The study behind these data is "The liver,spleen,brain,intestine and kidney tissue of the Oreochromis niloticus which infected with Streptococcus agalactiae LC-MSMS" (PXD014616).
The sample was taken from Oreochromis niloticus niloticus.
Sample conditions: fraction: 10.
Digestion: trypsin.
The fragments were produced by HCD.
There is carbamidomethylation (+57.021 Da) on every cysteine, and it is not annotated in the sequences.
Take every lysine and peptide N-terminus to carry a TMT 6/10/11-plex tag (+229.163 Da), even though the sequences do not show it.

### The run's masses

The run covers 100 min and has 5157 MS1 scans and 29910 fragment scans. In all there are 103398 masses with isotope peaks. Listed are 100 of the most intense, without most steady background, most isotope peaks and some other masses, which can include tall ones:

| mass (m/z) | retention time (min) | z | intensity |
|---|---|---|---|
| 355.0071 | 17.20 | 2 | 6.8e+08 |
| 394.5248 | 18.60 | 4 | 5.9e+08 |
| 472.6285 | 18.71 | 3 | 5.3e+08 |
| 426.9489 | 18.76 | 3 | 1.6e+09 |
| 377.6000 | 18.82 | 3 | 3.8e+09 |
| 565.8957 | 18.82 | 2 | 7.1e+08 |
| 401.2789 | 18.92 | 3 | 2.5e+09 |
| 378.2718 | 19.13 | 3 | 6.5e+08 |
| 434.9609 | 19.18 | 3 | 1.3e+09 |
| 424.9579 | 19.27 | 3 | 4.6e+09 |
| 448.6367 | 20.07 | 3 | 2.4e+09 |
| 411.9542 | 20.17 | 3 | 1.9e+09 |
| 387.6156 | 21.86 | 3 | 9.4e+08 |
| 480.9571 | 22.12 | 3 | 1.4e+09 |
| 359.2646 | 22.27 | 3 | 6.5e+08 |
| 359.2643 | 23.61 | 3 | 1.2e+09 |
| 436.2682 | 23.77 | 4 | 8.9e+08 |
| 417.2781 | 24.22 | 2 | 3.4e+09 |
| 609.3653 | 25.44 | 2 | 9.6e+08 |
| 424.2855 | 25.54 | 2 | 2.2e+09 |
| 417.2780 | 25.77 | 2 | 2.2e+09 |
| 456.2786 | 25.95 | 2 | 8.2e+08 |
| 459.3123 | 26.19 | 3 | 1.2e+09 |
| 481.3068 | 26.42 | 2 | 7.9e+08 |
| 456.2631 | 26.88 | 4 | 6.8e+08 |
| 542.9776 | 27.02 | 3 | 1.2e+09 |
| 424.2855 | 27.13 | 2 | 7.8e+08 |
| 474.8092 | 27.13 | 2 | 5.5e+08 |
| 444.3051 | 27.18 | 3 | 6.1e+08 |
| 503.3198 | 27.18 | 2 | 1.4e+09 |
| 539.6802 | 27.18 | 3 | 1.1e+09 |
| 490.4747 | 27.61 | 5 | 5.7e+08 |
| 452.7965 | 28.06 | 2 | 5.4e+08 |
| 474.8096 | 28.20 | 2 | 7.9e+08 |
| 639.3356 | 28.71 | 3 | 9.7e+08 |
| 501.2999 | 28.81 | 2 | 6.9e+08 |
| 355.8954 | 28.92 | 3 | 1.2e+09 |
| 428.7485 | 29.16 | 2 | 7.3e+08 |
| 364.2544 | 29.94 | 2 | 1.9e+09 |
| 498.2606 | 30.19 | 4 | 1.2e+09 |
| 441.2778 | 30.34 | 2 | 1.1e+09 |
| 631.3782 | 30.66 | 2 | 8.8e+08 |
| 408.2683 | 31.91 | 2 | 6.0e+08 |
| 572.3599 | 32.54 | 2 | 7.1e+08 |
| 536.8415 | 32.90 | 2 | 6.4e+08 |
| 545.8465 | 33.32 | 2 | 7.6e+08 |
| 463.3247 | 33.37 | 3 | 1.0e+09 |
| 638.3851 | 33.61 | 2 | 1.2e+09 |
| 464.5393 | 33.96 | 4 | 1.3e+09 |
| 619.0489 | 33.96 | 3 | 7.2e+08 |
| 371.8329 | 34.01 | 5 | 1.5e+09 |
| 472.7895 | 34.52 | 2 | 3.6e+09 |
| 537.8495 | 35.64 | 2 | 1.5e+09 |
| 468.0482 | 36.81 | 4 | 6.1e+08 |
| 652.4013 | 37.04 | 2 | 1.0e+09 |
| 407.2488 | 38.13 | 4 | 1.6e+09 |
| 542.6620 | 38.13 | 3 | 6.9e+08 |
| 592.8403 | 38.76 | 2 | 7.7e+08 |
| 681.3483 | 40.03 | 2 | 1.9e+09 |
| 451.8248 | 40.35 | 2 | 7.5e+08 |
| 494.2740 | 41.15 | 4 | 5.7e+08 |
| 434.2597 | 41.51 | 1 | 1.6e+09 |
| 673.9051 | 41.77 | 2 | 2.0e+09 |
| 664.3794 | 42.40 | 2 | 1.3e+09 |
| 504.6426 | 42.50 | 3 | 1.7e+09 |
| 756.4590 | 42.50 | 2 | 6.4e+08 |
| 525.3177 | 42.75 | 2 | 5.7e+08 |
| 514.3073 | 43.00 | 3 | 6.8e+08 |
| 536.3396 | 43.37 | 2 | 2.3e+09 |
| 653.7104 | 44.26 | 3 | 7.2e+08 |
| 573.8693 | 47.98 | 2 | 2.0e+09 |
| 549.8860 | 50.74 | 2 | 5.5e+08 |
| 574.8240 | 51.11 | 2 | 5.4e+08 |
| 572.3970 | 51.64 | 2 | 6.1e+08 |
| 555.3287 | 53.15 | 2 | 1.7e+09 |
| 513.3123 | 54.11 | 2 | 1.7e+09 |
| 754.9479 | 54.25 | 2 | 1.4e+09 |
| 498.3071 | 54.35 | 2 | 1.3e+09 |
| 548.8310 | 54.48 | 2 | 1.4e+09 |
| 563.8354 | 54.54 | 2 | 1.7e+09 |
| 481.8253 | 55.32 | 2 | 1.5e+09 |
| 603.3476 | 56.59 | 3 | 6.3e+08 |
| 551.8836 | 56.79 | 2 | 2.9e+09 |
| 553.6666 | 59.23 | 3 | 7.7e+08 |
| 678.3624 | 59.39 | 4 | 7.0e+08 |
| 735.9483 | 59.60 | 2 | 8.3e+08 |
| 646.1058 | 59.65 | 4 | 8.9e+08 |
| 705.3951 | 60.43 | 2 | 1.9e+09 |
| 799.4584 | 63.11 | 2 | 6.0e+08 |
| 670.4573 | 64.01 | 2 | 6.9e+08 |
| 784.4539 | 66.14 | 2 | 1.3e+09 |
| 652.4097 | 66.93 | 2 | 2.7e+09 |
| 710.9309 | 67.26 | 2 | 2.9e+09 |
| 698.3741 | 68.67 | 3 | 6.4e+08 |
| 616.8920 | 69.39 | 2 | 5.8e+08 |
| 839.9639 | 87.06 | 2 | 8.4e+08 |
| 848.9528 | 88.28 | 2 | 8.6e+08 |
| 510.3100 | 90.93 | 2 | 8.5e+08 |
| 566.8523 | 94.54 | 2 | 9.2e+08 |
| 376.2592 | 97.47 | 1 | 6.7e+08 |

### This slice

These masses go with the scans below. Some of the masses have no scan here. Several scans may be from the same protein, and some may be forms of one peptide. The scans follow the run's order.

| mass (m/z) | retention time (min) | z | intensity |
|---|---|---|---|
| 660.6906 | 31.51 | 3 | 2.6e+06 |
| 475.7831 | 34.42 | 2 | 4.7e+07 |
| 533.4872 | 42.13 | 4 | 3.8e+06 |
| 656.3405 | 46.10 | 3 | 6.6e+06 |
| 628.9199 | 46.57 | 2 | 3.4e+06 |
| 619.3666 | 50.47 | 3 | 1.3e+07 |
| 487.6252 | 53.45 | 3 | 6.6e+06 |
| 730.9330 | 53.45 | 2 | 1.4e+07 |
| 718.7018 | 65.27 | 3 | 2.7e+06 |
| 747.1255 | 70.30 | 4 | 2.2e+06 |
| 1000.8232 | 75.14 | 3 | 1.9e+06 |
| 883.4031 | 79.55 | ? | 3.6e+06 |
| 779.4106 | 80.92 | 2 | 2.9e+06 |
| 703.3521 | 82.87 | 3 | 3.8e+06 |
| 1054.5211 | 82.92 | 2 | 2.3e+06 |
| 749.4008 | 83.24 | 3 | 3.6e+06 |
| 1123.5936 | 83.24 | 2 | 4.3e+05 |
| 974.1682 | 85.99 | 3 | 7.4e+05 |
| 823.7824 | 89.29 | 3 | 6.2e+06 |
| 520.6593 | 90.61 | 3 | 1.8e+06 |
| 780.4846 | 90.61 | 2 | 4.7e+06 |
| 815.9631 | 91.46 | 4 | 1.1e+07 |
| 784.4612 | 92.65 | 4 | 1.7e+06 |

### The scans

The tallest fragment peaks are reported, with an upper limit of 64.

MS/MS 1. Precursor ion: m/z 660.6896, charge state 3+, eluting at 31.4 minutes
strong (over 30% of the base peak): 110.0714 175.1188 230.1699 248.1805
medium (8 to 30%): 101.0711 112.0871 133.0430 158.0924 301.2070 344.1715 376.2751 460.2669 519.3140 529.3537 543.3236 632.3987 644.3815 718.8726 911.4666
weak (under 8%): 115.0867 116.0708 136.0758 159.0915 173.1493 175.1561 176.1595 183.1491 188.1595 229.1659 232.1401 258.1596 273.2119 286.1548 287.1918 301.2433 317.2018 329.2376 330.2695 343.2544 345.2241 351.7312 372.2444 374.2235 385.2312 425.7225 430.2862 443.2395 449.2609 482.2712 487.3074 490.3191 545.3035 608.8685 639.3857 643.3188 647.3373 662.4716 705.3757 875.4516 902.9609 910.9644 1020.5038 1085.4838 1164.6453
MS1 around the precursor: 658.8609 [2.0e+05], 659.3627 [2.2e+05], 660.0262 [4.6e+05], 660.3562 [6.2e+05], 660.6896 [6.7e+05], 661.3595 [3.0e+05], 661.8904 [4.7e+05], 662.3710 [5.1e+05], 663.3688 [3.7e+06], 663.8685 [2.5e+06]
Best candidate: unassigned

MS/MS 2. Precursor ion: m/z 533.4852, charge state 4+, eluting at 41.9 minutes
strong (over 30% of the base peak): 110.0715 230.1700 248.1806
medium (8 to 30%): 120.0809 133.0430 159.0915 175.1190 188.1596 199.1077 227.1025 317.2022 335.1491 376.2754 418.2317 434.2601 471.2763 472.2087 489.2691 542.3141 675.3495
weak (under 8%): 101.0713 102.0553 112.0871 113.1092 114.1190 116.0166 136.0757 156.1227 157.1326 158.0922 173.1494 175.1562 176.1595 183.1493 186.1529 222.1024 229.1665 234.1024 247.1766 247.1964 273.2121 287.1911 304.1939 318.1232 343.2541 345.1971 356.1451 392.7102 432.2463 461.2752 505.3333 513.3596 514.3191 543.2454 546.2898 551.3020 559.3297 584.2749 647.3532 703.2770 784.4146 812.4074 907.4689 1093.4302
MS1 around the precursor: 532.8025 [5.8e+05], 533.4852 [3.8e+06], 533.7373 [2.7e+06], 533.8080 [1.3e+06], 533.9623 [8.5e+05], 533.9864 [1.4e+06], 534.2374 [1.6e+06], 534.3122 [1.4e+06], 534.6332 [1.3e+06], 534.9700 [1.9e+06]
Best candidate: GMAWHPEEFNCAHCR
How sure: high
From: PDZ and LIM domain 5b (PDLIM5, A0A669BY05)
Fragment matches: {"102.0553": "imm(E)", "110.0715": "imm(H)", "112.0871": "imm(R-NH3)", "120.0809": "imm(F)", "133.0430": "imm(C(cam))", "158.0922": "y1-NH3", "159.0915": "imm(W)", "175.1190": "y1", "230.1700": "intact tag", "287.1911": "b1", "318.1232": "y2-NH3", "335.1491": "y2", "356.1451": "int(PEE)", "418.2317": "b2", "461.2752": "a3", "472.2087": "y3", "489.2691": "b3", "543.2454": "y4", "584.2749": "b8^2", "647.3532": "a4", "675.3495": "b4", "703.2770": "y5", "784.4146": "a5", "812.4074": "b5", "1093.4302": "y8"}

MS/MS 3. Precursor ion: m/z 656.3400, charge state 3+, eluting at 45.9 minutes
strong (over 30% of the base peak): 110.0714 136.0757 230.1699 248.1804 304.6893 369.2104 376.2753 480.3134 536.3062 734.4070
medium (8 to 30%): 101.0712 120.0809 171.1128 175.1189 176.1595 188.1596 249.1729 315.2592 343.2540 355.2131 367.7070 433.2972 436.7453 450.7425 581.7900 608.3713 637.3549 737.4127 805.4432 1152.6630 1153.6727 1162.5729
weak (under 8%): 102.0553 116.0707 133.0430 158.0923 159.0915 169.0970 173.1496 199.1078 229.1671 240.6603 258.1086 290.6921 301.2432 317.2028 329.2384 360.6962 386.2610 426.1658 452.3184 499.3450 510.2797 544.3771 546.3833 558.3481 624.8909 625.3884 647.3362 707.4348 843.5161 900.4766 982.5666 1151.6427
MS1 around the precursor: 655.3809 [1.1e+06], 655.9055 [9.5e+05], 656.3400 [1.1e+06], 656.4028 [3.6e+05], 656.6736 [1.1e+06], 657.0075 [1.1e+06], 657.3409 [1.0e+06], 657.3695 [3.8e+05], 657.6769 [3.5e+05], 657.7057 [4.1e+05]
Best candidate: LHQEYFDAPTCK
How sure: high
From: Synaptophysin (LOC100706597, I3IWU8)
Fragment matches: {"101.0712": "imm(Q)", "102.0553": "imm(E)", "110.0714": "imm(H)", "120.0809": "imm(F)", "133.0430": "imm(C(cam))", "136.0757": "imm(Y)", "169.0970": "int(AP)", "171.1128": "int(PT-CO)", "199.1078": "int(PT)", "230.1699": "intact tag", "240.6603": "b2^2", "258.1086": "int(QE)", "304.6893": "b3^2", "315.2592": "a1", "343.2540": "b1", "360.6962": "b4-NH3^2", "367.7070": "y4^2", "369.2104": "b4^2", "376.2753": "y1", "426.1658": "int(YFD)", "450.7425": "b5^2", "452.3184": "a2", "480.3134": "b2", "536.3062": "y2", "581.7900": "b7^2", "608.3713": "b3", "637.3549": "y3", "734.4070": "y4", "737.4127": "b4", "805.4432": "y5", "900.4766": "b5", "1162.5729": "b7"}

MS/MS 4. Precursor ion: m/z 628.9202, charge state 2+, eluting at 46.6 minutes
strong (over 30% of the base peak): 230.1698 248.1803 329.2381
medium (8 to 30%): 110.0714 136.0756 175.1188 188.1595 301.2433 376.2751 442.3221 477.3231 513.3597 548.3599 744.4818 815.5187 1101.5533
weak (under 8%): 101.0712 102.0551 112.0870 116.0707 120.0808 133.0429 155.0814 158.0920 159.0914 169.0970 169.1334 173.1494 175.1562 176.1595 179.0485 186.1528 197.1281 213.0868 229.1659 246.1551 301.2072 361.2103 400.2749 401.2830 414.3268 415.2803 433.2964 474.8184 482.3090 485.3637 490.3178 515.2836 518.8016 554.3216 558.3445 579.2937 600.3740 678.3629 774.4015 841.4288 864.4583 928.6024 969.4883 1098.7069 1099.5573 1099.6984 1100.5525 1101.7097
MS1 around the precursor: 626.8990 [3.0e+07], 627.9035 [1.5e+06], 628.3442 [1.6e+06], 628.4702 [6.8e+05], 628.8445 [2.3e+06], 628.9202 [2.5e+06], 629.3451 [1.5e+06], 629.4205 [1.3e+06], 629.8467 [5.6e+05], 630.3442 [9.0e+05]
Best candidate: VLAPVATK
How sure: high
From: Synembryn (RIC8B, I3KBT1)
Fragment matches: {"230.1698": "intact tag", "301.2433": "a1", "329.2381": "b1", "376.2751": "y1", "414.3268": "a2", "442.3221": "b2", "477.3231": "y2", "485.3637": "a3", "513.3597": "b3", "548.3599": "y3", "744.4818": "y5", "815.5187": "y6", "928.6024": "y7"}

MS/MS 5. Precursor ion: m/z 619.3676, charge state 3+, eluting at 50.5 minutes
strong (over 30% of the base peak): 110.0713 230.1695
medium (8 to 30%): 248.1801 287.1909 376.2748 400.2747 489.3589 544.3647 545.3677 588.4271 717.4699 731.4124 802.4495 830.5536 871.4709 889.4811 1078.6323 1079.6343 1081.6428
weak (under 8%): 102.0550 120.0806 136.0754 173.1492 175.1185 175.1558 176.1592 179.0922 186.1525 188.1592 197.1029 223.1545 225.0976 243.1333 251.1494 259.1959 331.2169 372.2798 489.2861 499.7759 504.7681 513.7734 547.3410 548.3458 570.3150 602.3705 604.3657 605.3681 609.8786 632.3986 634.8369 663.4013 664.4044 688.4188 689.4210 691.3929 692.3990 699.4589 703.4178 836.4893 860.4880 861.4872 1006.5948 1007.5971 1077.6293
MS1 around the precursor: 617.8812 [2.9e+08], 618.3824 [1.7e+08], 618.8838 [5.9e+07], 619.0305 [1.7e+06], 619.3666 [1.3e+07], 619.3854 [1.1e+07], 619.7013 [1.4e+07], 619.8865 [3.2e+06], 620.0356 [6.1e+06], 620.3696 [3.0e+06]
Best candidate: TGTLEASHLEVIK
How sure: low
Alternative assignments: TGTLEASHLEVLK (low)
These differ only by I and L, which have the same mass.
From: Uncharacterized LOC109194303 (LOC109194303, A0A669DF06)
Fragment matches under the best match: {"102.0550": "imm(E)", "110.0713": "imm(H)", "197.1029": "int(SH-CO)", "223.1545": "int(HL-CO)", "225.0976": "int(SH)", "230.1695": "intact tag", "243.1333": "int(LE)", "251.1494": "int(HL)", "331.2169": "b1", "376.2748": "y1", "489.2861": "b3", "489.3589": "y2", "504.7681": "b8-H2O^2", "513.7734": "b8^2", "570.3150": "b9^2", "588.4271": "y3", "602.3705": "b4", "634.8369": "b10^2", "699.4589": "y4-H2O", "703.4178": "a5", "717.4699": "y4", "731.4124": "b5", "802.4495": "b6", "830.5536": "y5", "861.4872": "a7", "871.4709": "b7-H2O", "889.4811": "b7"}
Likely interfering peptide: GLFGSPAK [z=2] - b2 400.2747, y3 544.3647, b3 547.3410, b4 604.3657, y5 688.4188, b5 691.3929

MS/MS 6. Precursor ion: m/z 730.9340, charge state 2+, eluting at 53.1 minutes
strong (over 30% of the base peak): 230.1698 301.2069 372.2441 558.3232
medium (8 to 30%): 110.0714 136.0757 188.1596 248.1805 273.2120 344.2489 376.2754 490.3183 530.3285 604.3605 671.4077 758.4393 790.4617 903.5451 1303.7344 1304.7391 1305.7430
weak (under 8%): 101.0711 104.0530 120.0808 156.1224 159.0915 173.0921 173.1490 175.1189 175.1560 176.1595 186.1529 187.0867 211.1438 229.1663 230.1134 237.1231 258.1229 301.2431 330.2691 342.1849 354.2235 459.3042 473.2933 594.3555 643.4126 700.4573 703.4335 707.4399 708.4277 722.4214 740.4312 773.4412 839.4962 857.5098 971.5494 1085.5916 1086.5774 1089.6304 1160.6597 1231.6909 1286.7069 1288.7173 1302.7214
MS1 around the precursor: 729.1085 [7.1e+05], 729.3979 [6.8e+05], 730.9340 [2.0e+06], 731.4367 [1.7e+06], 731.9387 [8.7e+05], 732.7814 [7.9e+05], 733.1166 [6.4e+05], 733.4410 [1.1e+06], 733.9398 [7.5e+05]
Best candidate: AAWISVNNK
How sure: high
From: Mannose-binding protein C (LOC109194373, A0A669BSH9)
Fragment matches: {"159.0915": "imm(W)", "230.1698": "intact tag", "258.1229": "int(AW)", "273.2120": "a1", "301.2069": "b1", "344.2489": "a2", "372.2441": "b2", "376.2754": "y1", "473.2933": "y2-NH3", "490.3183": "y2", "530.3285": "a3", "558.3232": "b3", "604.3605": "y3", "643.4126": "a4", "671.4077": "b4", "703.4335": "y4", "722.4214": "prec-NH3^2", "740.4312": "b5-H2O", "758.4393": "b5", "773.4412": "y5-NH3", "790.4617": "y5", "839.4962": "b6-H2O", "857.5098": "b6", "903.5451": "y6", "971.5494": "b7", "1085.5916": "b8", "1089.6304": "y7", "1160.6597": "y8"}

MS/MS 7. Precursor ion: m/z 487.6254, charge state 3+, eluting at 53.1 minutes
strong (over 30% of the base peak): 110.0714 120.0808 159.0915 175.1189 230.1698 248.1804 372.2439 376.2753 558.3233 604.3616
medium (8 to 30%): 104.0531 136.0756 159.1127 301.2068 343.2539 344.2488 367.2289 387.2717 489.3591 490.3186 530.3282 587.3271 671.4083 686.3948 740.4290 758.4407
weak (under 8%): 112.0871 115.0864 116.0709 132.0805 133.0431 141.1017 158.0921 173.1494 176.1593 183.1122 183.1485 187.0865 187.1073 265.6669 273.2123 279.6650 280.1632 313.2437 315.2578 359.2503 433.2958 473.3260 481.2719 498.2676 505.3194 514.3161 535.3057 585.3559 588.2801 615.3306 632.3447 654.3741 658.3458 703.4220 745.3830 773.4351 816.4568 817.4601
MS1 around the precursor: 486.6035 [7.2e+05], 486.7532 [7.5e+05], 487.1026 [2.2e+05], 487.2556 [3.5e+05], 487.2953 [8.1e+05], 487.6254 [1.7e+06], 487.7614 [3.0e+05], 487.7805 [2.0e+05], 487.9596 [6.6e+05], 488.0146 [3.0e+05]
The same neutral mass as scan 6, at another charge and at about the same time. Shared peaks include scan 6's b1, b2, b3, b4, b5, y1, y2 and y3.
Best candidate: AAWISVNNK
How sure: high
From: Mannose-binding protein C (LOC109194373, A0A669BSH9)
Fragment matches: {"159.0915": "imm(W)", "159.1127": "int(SV-CO)", "187.1073": "int(SV)", "230.1698": "intact tag", "273.2123": "a1", "301.2068": "b1", "344.2488": "a2", "359.2503": "y1-NH3", "372.2439": "b2", "376.2753": "y1", "490.3186": "y2", "530.3282": "a3", "558.3233": "b3", "604.3616": "y3", "671.4083": "b4", "740.4290": "b5-H2O", "758.4407": "b5", "773.4351": "y5-NH3"}

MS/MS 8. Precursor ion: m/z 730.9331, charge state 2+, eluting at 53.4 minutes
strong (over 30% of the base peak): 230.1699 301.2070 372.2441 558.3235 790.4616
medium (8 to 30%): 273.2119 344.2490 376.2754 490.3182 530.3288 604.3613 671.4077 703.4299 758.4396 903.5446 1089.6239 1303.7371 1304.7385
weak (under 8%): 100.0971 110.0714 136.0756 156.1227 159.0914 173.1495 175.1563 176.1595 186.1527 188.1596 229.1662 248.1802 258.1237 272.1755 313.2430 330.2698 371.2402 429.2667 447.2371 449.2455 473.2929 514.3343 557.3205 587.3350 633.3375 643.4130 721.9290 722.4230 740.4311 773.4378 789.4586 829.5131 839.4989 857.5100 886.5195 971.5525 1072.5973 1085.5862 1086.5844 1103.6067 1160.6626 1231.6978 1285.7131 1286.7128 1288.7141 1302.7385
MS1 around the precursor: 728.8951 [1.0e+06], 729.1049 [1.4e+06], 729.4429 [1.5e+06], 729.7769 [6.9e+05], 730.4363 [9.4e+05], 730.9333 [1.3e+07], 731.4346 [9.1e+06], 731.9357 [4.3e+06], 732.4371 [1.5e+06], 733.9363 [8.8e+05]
Same precursor as scan 6 and at about the same time. Shared peaks include that scan's y1, y2, y3, y4, y5, y6, y7 and y8.
Best candidate: AAWISVNNK
How sure: high
From: Mannose-binding protein C (LOC109194373, A0A669BSH9)
Fragment matches: {"159.0914": "imm(W)", "230.1699": "intact tag", "258.1237": "int(AW)", "273.2119": "a1", "301.2070": "b1", "344.2490": "a2", "372.2441": "b2", "376.2754": "y1", "473.2929": "y2-NH3", "490.3182": "y2", "530.3288": "a3", "558.3235": "b3", "587.3350": "y3-NH3", "604.3613": "y3", "643.4130": "a4", "671.4077": "b4", "703.4299": "y4", "721.9290": "prec-H2O^2", "722.4230": "prec-NH3^2", "740.4311": "b5-H2O", "758.4396": "b5", "773.4378": "y5-NH3", "790.4616": "y5", "829.5131": "a6", "839.4989": "b6-H2O", "857.5100": "b6", "886.5195": "y6-NH3", "903.5446": "y6", "971.5525": "b7", "1072.5973": "y7-NH3", "1085.5862": "b8", "1089.6239": "y7", "1160.6626": "y8"}

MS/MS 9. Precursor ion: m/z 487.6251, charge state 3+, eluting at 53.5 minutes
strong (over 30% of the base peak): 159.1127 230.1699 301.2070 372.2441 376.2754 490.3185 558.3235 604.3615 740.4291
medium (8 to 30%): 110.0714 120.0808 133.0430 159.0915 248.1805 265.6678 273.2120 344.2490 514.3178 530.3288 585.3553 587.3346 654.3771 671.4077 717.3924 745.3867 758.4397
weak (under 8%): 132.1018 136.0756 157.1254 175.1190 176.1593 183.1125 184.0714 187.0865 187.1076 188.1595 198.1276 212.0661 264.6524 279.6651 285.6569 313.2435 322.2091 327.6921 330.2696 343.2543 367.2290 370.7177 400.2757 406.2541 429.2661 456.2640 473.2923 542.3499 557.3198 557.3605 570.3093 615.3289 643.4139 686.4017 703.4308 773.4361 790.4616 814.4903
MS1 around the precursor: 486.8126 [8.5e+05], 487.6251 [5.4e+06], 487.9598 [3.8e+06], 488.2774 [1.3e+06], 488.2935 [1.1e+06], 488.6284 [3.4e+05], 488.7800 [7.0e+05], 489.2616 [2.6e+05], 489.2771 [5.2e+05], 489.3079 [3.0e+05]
The same neutral mass as scan 6, at another charge and at about the same time. Shared peaks include scan 6's b3, b4, b5, y1, y2, y3, y4 and y5.
Best candidate: AAWISVNNK
How sure: high
From: Mannose-binding protein C (LOC109194373, A0A669BSH9)
Fragment matches: {"159.0915": "imm(W)", "159.1127": "int(SV-CO)", "187.1076": "int(SV)", "230.1699": "intact tag", "273.2120": "a1", "301.2070": "b1", "344.2490": "a2", "372.2441": "b2", "376.2754": "y1", "473.2923": "y2-NH3", "490.3185": "y2", "530.3288": "a3", "558.3235": "b3", "587.3346": "y3-NH3", "604.3615": "y3", "643.4139": "a4", "671.4077": "b4", "686.4017": "y4-NH3", "703.4308": "y4", "740.4291": "b5-H2O", "758.4397": "b5", "773.4361": "y5-NH3", "790.4616": "y5"}

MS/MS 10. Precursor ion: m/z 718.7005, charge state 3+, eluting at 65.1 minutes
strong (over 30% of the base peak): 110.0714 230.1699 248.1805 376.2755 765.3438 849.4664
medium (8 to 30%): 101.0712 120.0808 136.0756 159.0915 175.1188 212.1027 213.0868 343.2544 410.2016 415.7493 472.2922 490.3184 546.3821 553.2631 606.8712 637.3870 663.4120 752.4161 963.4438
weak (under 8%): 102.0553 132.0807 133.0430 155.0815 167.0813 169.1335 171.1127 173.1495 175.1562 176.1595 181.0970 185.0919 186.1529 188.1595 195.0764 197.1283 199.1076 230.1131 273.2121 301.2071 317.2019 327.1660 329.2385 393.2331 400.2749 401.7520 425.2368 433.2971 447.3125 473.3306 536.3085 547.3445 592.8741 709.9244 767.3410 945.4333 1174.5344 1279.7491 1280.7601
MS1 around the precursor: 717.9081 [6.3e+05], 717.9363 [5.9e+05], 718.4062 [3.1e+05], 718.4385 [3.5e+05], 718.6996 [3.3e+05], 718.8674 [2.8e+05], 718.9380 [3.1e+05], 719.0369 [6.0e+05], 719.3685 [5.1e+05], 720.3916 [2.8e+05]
Best candidate: YCPDPTQTIPDFNK
How sure: high
From: Tyrosine-protein kinase (FGR, I3J1R5)
Fragment matches: {"101.0712": "imm(Q)", "120.0808": "imm(F)", "133.0430": "imm(C(cam))", "136.0756": "imm(Y)", "230.1699": "intact tag", "327.1660": "int(PTQ)", "376.2755": "y1", "393.2331": "b1", "425.2368": "y5^2", "490.3184": "y2", "553.2631": "b2", "637.3870": "y3", "752.4161": "y4", "765.3438": "b4", "849.4664": "y5", "945.4333": "b6-H2O", "963.4438": "b6", "1174.5344": "b8-H2O"}

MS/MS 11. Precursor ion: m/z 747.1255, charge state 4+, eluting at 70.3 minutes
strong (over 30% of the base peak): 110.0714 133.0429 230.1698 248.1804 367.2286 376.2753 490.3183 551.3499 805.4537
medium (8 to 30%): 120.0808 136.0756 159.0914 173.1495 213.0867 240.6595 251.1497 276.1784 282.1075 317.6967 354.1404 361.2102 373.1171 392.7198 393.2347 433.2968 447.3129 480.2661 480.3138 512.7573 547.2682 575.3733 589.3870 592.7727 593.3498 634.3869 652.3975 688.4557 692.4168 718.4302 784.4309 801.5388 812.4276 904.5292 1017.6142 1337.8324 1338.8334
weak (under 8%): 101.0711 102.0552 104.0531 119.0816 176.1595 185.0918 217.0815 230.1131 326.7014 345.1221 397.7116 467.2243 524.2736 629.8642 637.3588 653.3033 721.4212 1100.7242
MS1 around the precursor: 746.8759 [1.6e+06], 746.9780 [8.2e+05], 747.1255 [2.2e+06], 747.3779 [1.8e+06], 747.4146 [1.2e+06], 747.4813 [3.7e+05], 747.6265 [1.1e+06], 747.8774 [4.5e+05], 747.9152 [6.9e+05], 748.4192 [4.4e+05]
Best candidate: HLATCPDCMLWTDHLVSEVGGK picked at isotope +1
How sure: high
From: a variant or close relative of Uncharacterized LOC109194303 (LOC109194303, A0A669DF06)
Fragment matches: {"102.0552": "imm(E)", "104.0531": "imm(M)", "110.0714": "imm(H)", "133.0429": "imm(C(cam))", "159.0914": "imm(W)", "185.0918": "int(PD-CO)", "213.0867": "int(PD)", "217.0815": "int(TD)", "230.1698": "intact tag", "240.6595": "b2^2", "251.1497": "int(HL)", "276.1784": "b3^2", "317.6967": "b4-H2O^2", "326.7014": "b4^2", "354.1404": "int(TDH)", "367.2286": "b1", "373.1171": "int(CPD)", "376.2753": "y1", "397.7116": "b5-H2O^2", "433.2968": "y2", "467.2243": "int(TDHL)", "480.3138": "b2", "490.3183": "y3", "512.7573": "b7^2", "551.3499": "b3", "589.3870": "y4", "592.7727": "b8^2", "634.3869": "b4-H2O", "652.3975": "b4", "718.4302": "y5", "784.4309": "a5", "805.4537": "y6", "812.4276": "b5", "904.5292": "y7", "1017.6142": "y8"}

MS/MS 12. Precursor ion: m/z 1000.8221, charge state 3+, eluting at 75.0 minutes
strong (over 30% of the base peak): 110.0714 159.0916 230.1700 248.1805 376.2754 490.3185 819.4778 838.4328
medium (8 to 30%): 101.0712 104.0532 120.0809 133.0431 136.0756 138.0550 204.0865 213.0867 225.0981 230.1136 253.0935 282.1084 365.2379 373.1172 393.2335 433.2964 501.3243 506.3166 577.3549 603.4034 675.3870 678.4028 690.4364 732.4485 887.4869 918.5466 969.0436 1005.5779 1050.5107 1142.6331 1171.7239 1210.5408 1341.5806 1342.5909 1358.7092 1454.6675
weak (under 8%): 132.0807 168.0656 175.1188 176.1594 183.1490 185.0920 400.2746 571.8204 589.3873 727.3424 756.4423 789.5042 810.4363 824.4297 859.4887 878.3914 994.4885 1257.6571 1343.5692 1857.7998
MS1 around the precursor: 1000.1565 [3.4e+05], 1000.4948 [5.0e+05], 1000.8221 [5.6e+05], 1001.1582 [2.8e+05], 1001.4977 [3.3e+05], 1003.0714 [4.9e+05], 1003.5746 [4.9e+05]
Best candidate: YLATCPDCMLWTDHSVSEIGGK picked at isotope +2
How sure: high
From: Uncharacterized LOC109194303 (LOC109194303, A0A669DF06)
Fragment matches: {"104.0532": "imm(M)", "110.0714": "imm(H)", "133.0431": "imm(C(cam))", "136.0756": "imm(Y)", "159.0916": "imm(W)", "185.0920": "int(PD-CO)", "213.0867": "int(PD)", "225.0981": "int(HS)", "230.1700": "intact tag", "253.0935": "int(DH)", "365.2379": "a1", "373.1172": "int(CPD)", "376.2754": "y1", "393.2335": "b1", "433.2964": "y2", "490.3185": "y3", "506.3166": "b2", "571.8204": "y9^2", "577.3549": "b3", "603.4034": "y4", "678.4028": "b4", "732.4485": "y5", "810.4363": "a5", "819.4778": "y6", "838.4328": "b5", "918.5466": "y7", "994.4885": "prec-NH3^3", "1005.5779": "y8", "1050.5107": "b7", "1142.6331": "y9", "1210.5408": "b8", "1257.6571": "y10", "1341.5806": "b9", "1342.5909": "b9+i", "1358.7092": "y11", "1454.6675": "b10"}

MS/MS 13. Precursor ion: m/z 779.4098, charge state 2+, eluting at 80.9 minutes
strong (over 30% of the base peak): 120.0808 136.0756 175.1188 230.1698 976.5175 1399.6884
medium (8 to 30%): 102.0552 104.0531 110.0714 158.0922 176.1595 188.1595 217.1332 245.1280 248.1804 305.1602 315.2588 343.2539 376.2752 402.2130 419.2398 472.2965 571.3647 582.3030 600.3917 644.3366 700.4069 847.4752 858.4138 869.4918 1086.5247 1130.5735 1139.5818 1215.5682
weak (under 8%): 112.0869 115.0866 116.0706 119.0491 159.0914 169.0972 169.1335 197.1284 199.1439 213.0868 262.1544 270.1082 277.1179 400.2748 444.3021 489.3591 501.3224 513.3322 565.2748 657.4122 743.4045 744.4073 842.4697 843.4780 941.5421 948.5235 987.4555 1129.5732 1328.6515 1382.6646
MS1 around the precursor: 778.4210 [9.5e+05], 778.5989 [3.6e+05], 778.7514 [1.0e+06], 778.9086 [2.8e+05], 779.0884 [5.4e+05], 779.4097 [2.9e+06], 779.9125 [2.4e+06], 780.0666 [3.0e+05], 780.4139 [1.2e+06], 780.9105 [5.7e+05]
Best candidate: IEVEFEYPFR
How sure: high
From: Synaptophysin (LOC100706597, I3IWU8)
Fragment matches: {"102.0552": "imm(E)", "112.0869": "imm(R-NH3)", "120.0808": "imm(F)", "136.0756": "imm(Y)", "158.0922": "y1-NH3", "175.1188": "y1", "217.1332": "int(PF-CO)", "230.1698": "intact tag", "245.1280": "int(PF)", "277.1179": "int(EF)", "305.1602": "y2-NH3", "315.2588": "a1", "343.2539": "b1", "402.2130": "y3-NH3", "419.2398": "y3", "444.3021": "a2", "472.2965": "b2", "565.2748": "y4-NH3", "571.3647": "b3", "582.3030": "y4", "700.4069": "b4", "847.4752": "b5", "858.4138": "y6", "948.5235": "a6", "976.5175": "b6", "987.4555": "y7", "1086.5247": "y8", "1139.5818": "b7", "1215.5682": "y9"}

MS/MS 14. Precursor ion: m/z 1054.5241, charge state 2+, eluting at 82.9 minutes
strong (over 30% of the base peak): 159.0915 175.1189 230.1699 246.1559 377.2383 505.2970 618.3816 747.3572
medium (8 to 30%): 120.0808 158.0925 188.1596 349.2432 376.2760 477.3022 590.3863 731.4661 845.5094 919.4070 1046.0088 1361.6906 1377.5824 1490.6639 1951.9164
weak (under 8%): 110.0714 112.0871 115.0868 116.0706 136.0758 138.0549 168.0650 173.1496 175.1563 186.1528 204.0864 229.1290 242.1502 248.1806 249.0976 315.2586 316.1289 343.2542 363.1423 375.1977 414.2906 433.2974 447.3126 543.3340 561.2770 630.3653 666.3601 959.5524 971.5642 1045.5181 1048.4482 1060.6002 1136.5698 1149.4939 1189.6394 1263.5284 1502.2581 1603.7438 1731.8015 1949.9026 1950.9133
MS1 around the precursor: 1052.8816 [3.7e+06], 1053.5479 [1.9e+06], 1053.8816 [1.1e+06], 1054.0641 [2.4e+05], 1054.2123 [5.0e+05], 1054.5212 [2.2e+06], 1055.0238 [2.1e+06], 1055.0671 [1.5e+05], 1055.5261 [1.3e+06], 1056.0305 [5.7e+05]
Best candidate: FQIINNTEGDWWEAR
How sure: high
From: Tyrosine-protein kinase (FGR, I3J1R5)
Fragment matches: {"112.0871": "imm(R-NH3)", "120.0808": "imm(F)", "158.0925": "y1-NH3", "159.0915": "imm(W)", "175.1189": "y1", "229.1290": "y2-NH3", "230.1699": "intact tag", "242.1502": "int(QI)", "246.1559": "y2", "316.1289": "int(WE)", "349.2432": "a1", "375.1977": "y3", "377.2383": "b1", "477.3022": "a2", "505.2970": "b2", "561.2770": "y4", "590.3863": "a3", "618.3816": "b3", "731.4661": "b4", "747.3572": "y5", "845.5094": "b5", "919.4070": "y7", "959.5524": "b6", "1045.5181": "prec-H2O^2", "1046.0088": "prec-NH3^2", "1048.4482": "y8", "1060.6002": "b7", "1149.4939": "y9", "1189.6394": "b8", "1263.5284": "y10", "1361.6906": "b10", "1377.5824": "y11", "1490.6639": "y12", "1603.7438": "y13", "1731.8015": "y14"}

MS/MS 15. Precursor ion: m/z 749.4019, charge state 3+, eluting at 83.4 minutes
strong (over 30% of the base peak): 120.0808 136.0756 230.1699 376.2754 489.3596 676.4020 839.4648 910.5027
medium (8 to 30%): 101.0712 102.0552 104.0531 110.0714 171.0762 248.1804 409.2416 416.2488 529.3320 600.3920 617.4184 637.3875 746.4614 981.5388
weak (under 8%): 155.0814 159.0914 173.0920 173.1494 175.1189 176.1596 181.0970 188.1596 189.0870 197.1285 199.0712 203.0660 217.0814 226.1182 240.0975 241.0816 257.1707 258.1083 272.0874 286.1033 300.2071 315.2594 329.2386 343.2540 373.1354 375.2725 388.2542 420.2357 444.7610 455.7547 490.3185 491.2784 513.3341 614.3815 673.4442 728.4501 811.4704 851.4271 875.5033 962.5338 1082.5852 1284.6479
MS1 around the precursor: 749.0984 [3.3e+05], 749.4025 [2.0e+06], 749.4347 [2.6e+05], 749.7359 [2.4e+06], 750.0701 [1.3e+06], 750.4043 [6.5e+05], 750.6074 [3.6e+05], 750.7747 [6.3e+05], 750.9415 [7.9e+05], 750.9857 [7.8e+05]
Best candidate: WIFYAATSDSEEQLK
How sure: fairly high
From: Uncharacterized LOC109194303 (LOC109194303, A0A669DF06)
Fragment matches: {"101.0712": "imm(Q)", "102.0552": "imm(E)", "120.0808": "imm(F)", "136.0756": "imm(Y)", "155.0814": "int(AT-H2O)", "159.0914": "imm(W)", "171.0762": "int(TS-H2O)", "173.0920": "int(AT)", "189.0870": "int(TS)", "199.0712": "int(SE-H2O)", "203.0660": "int(SD)", "217.0814": "int(SE)", "230.1699": "intact tag", "240.0975": "int(EQ-H2O)", "258.1083": "int(EQ)", "376.2754": "y1", "388.2542": "a1", "416.2488": "b1", "489.3596": "y2", "529.3320": "b2", "600.3920": "y3-NH3", "617.4184": "y3", "676.4020": "b3", "728.4501": "y4-H2O", "746.4614": "y4", "811.4704": "a4", "839.4648": "b4", "875.5033": "y5", "910.5027": "b5", "962.5338": "y6", "981.5388": "b6", "1082.5852": "b7", "1284.6479": "b9"}

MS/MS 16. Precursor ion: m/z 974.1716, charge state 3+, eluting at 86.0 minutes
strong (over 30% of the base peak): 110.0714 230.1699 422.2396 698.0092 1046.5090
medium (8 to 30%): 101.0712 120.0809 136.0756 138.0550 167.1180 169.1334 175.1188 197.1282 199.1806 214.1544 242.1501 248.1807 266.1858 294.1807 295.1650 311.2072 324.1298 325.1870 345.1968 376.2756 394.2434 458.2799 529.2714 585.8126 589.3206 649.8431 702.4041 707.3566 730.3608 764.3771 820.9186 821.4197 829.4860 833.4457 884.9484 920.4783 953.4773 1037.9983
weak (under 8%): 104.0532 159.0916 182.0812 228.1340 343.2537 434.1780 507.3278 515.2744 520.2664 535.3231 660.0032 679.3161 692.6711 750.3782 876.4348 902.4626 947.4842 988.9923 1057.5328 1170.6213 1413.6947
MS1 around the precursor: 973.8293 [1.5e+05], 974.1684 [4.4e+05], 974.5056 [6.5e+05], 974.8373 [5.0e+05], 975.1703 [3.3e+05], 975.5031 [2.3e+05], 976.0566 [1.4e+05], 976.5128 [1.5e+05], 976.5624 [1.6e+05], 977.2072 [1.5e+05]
Best candidate: DLMLMSHLQDNIQHADPPVQILY
How sure: high
From: Eukaryotic translation initiation factor 3 subunit C (EIF3C, A0A669F2X2)
Fragment matches: {"101.0712": "imm(Q)", "104.0532": "imm(M)", "110.0714": "imm(H)", "136.0756": "imm(Y)", "169.1334": "int(PV-CO)", "182.0812": "y1", "197.1282": "int(PV)", "214.1544": "int(LQ-CO)", "228.1340": "int(NI)", "230.1699": "intact tag", "242.1501": "int(LQ)", "294.1807": "int(PPV)", "295.1650": "y2", "324.1298": "int(HAD)", "325.1870": "int(PVQ)", "345.1968": "b1", "422.2396": "int(PPVQ)", "458.2799": "b2", "520.2664": "b7-H2O^2", "529.2714": "b7^2", "535.3231": "int(PPVQI)", "585.8126": "b8^2", "589.3206": "b3", "649.8431": "b9^2", "702.4041": "b4", "707.3566": "b10^2", "764.3771": "b11^2", "820.9186": "b12^2", "821.4197": "b12^2+i", "829.4860": "y7", "833.4457": "b5", "876.4348": "b13-NH3^2", "884.9484": "b13^2", "902.4626": "b6-H2O", "920.4783": "b6", "953.4773": "b14^2", "988.9923": "b15^2", "1037.9983": "b16-NH3^2", "1046.5090": "b16^2", "1057.5328": "b7", "1170.6213": "b8", "1413.6947": "b10"}

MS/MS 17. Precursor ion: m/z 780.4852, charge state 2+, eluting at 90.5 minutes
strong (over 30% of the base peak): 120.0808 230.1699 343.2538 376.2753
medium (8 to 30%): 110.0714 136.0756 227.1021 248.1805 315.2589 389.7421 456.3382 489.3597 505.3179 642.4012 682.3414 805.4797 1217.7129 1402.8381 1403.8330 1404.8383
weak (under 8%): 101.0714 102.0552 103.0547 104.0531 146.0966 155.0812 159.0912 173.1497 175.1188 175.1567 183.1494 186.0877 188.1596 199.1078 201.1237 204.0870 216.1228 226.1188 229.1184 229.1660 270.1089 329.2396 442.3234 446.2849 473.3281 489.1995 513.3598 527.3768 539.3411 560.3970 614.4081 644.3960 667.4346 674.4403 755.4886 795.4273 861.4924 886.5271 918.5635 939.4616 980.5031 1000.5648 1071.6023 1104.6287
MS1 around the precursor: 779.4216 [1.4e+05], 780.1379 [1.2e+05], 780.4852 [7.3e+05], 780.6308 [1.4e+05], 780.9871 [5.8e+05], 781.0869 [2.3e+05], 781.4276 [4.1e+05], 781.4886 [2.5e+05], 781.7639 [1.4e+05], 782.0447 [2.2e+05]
Best candidate: ILGEIMNALK
How sure: high
From: PDZ and LIM domain 5b (PDLIM5, A0A669BY05)
Fragment matches: {"102.0552": "imm(E)", "104.0531": "imm(M)", "230.1699": "intact tag", "315.2589": "a1", "343.2538": "b1", "376.2753": "y1", "456.3382": "b2", "489.3597": "y2", "513.3598": "b3", "560.3970": "y3", "614.4081": "a4", "642.4012": "b4", "674.4403": "y4", "755.4886": "b5", "805.4797": "y5", "886.5271": "b6", "918.5635": "y6", "1000.5648": "b7", "1071.6023": "b8", "1104.6287": "y8", "1217.7129": "y9"}

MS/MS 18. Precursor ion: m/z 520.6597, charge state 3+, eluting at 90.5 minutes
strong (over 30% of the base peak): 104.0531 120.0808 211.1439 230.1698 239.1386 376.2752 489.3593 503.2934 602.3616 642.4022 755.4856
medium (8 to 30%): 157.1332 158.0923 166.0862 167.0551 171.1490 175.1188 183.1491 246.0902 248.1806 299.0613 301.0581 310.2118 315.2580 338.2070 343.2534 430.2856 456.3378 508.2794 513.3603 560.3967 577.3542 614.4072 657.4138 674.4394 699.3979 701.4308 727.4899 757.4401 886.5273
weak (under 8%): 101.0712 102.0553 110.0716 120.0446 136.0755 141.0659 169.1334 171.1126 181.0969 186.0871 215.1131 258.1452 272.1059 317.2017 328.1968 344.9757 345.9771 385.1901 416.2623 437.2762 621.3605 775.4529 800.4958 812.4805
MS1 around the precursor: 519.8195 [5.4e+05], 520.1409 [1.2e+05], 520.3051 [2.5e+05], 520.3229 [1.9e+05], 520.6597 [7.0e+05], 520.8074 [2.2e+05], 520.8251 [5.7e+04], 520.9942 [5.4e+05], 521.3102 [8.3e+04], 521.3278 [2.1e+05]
The same neutral mass as scan 17, in a different charge state and at about the same time. Recurring here: that scan's b3, b4, b5, b6, y1, y2, y3 and y4.
Best candidate: ILGEIMNALK
How sure: high
From: PDZ and LIM domain 5b (PDLIM5, A0A669BY05)
Fragment matches: {"102.0553": "imm(E)", "104.0531": "imm(M)", "158.0923": "int(NA-CO)", "171.1126": "int(LG)", "186.0871": "int(NA)", "230.1698": "intact tag", "246.0902": "int(MN)", "315.2580": "a1", "343.2534": "b1", "376.2752": "y1", "456.3378": "b2", "489.3593": "y2", "513.3603": "b3", "560.3967": "y3", "614.4072": "a4", "642.4022": "b4", "657.4138": "y4-NH3", "674.4394": "y4", "727.4899": "a5", "755.4856": "b5", "886.5273": "b6"}

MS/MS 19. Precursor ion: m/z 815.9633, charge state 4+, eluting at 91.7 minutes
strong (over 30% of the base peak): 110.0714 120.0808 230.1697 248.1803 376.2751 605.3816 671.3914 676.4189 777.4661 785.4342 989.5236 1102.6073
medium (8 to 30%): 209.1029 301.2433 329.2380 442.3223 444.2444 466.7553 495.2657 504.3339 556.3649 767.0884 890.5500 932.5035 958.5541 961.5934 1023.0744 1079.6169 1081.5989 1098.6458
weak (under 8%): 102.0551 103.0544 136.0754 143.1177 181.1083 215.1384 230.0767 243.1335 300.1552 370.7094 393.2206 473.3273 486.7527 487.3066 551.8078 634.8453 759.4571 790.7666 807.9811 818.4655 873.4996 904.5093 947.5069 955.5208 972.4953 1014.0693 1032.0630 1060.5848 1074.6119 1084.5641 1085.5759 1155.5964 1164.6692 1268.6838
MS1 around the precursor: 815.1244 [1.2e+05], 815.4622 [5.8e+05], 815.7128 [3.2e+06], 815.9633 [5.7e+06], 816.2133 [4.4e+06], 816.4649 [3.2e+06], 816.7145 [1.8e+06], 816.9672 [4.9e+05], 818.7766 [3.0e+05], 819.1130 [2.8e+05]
Best candidate: no reliable match

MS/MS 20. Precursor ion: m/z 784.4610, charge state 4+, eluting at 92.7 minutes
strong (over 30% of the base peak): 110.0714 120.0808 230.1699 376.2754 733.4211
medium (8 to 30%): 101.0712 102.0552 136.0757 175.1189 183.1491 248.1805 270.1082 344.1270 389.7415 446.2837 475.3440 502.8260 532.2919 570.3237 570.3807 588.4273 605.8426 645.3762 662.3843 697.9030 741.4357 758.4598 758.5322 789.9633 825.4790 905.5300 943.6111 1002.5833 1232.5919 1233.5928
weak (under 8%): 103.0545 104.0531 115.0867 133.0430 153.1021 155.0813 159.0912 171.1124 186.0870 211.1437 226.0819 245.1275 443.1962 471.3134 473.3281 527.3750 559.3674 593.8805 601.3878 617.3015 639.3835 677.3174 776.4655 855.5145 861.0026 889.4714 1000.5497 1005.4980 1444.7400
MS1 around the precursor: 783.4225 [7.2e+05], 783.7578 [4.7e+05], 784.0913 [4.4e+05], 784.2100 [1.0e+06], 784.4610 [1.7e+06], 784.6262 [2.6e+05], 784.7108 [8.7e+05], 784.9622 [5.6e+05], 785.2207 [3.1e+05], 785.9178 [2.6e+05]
Best candidate: AAQIELFHALAAIAAENNLGQGILVK picked at isotope +1
How sure: fairly high
From: Eukaryotic translation initiation factor 3 subunit C (EIF3C, A0A669F2X2)
Fragment matches: {"101.0712": "imm(Q)", "102.0552": "imm(E)", "110.0714": "imm(H)", "120.0808": "imm(F)", "171.1124": "int(LG)", "186.0870": "int(GQ)", "230.1699": "intact tag", "376.2754": "y1", "475.3440": "y2", "570.3237": "b8^2", "588.4273": "y3", "605.8426": "b9^2", "662.3843": "b10^2", "697.9030": "b11^2", "733.4211": "b12^2", "758.5322": "y5", "789.9633": "b13^2", "825.4790": "b14^2", "855.5145": "b6", "861.0026": "b15^2", "943.6111": "y7", "1002.5833": "b7"}

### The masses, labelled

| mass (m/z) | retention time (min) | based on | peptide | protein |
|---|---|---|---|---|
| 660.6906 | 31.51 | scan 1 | unlabelled | - |
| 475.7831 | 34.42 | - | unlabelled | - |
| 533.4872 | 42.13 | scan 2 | GMAWHPEEFNCAHCR | PDLIM5 |
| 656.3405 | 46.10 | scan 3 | LHQEYFDAPTCK | Synaptophysin (I3IWU8) |
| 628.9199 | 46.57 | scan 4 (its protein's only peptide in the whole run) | VLAPVATK | RIC8B (rests on one peptide) |
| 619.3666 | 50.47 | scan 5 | TGTLEASHLEVIK (I or L uncertain) | Uncharacterized LOC109194303 (A0A669DF06) |
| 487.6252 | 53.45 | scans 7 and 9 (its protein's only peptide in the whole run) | AAWISVNNK | Mannose-binding protein C (A0A669BSH9) (rests on one peptide) |
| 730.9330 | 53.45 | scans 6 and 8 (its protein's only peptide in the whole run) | AAWISVNNK | Mannose-binding protein C (A0A669BSH9) (rests on one peptide) |
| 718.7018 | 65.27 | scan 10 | YCPDPTQTIPDFNK | FGR |
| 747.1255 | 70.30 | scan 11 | HLATCPDCMLWTDHLVSEVGGK picked at isotope +1 | a variant or close relative of Uncharacterized LOC109194303 (A0A669DF06) |
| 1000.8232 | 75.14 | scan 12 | YLATCPDCMLWTDHSVSEIGGK picked at isotope +2 | Uncharacterized LOC109194303 (A0A669DF06) |
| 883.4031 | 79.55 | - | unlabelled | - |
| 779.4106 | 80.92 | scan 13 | IEVEFEYPFR | Synaptophysin (I3IWU8) |
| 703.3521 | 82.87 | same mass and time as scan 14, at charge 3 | FQIINNTEGDWWEAR | FGR |
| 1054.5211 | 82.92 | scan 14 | FQIINNTEGDWWEAR | FGR |
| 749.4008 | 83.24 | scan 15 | WIFYAATSDSEEQLK | Uncharacterized LOC109194303 (A0A669DF06) |
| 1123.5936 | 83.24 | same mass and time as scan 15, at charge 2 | WIFYAATSDSEEQLK | Uncharacterized LOC109194303 (A0A669DF06) |
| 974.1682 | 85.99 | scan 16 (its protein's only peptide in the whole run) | DLMLMSHLQDNIQHADPPVQILY | EIF3C (rests on one peptide) |
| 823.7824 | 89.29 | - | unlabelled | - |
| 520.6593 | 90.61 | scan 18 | ILGEIMNALK | PDLIM5 |
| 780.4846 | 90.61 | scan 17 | ILGEIMNALK | PDLIM5 |
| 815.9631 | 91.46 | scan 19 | unlabelled | - |
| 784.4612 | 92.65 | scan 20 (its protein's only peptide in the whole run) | AAQIELFHALAAIAAENNLGQGILVK picked at isotope +1 | EIF3C (rests on one peptide) |

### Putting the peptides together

- Scans 2, 17 and 18: 2 peptides of PDZ and LIM domain 5b (PDLIM5, A0A669BY05). These scans cover residues 507-521 and 557-566 of its 667 residues.
- Scans 3 and 13: 2 peptides of Synaptophysin (LOC100706597, I3IWU8). These scans cover residues 94-115 of its 326 residues.
- Scans 5, 11, 12 and 15: 4 peptides of Uncharacterized LOC109194303 (LOC109194303, A0A669DF06) or of its close relatives.
- Scans 10 and 14: 2 peptides of Tyrosine-protein kinase (FGR, I3J1R5). These scans cover residues 40-53 and 103-117 of its 583 residues.
- Scans 16 and 20: 2 peptides of Eukaryotic translation initiation factor 3 subunit C (EIF3C, A0A669F2X2). These scans cover residues 280-305 and 513-535 of its 847 residues.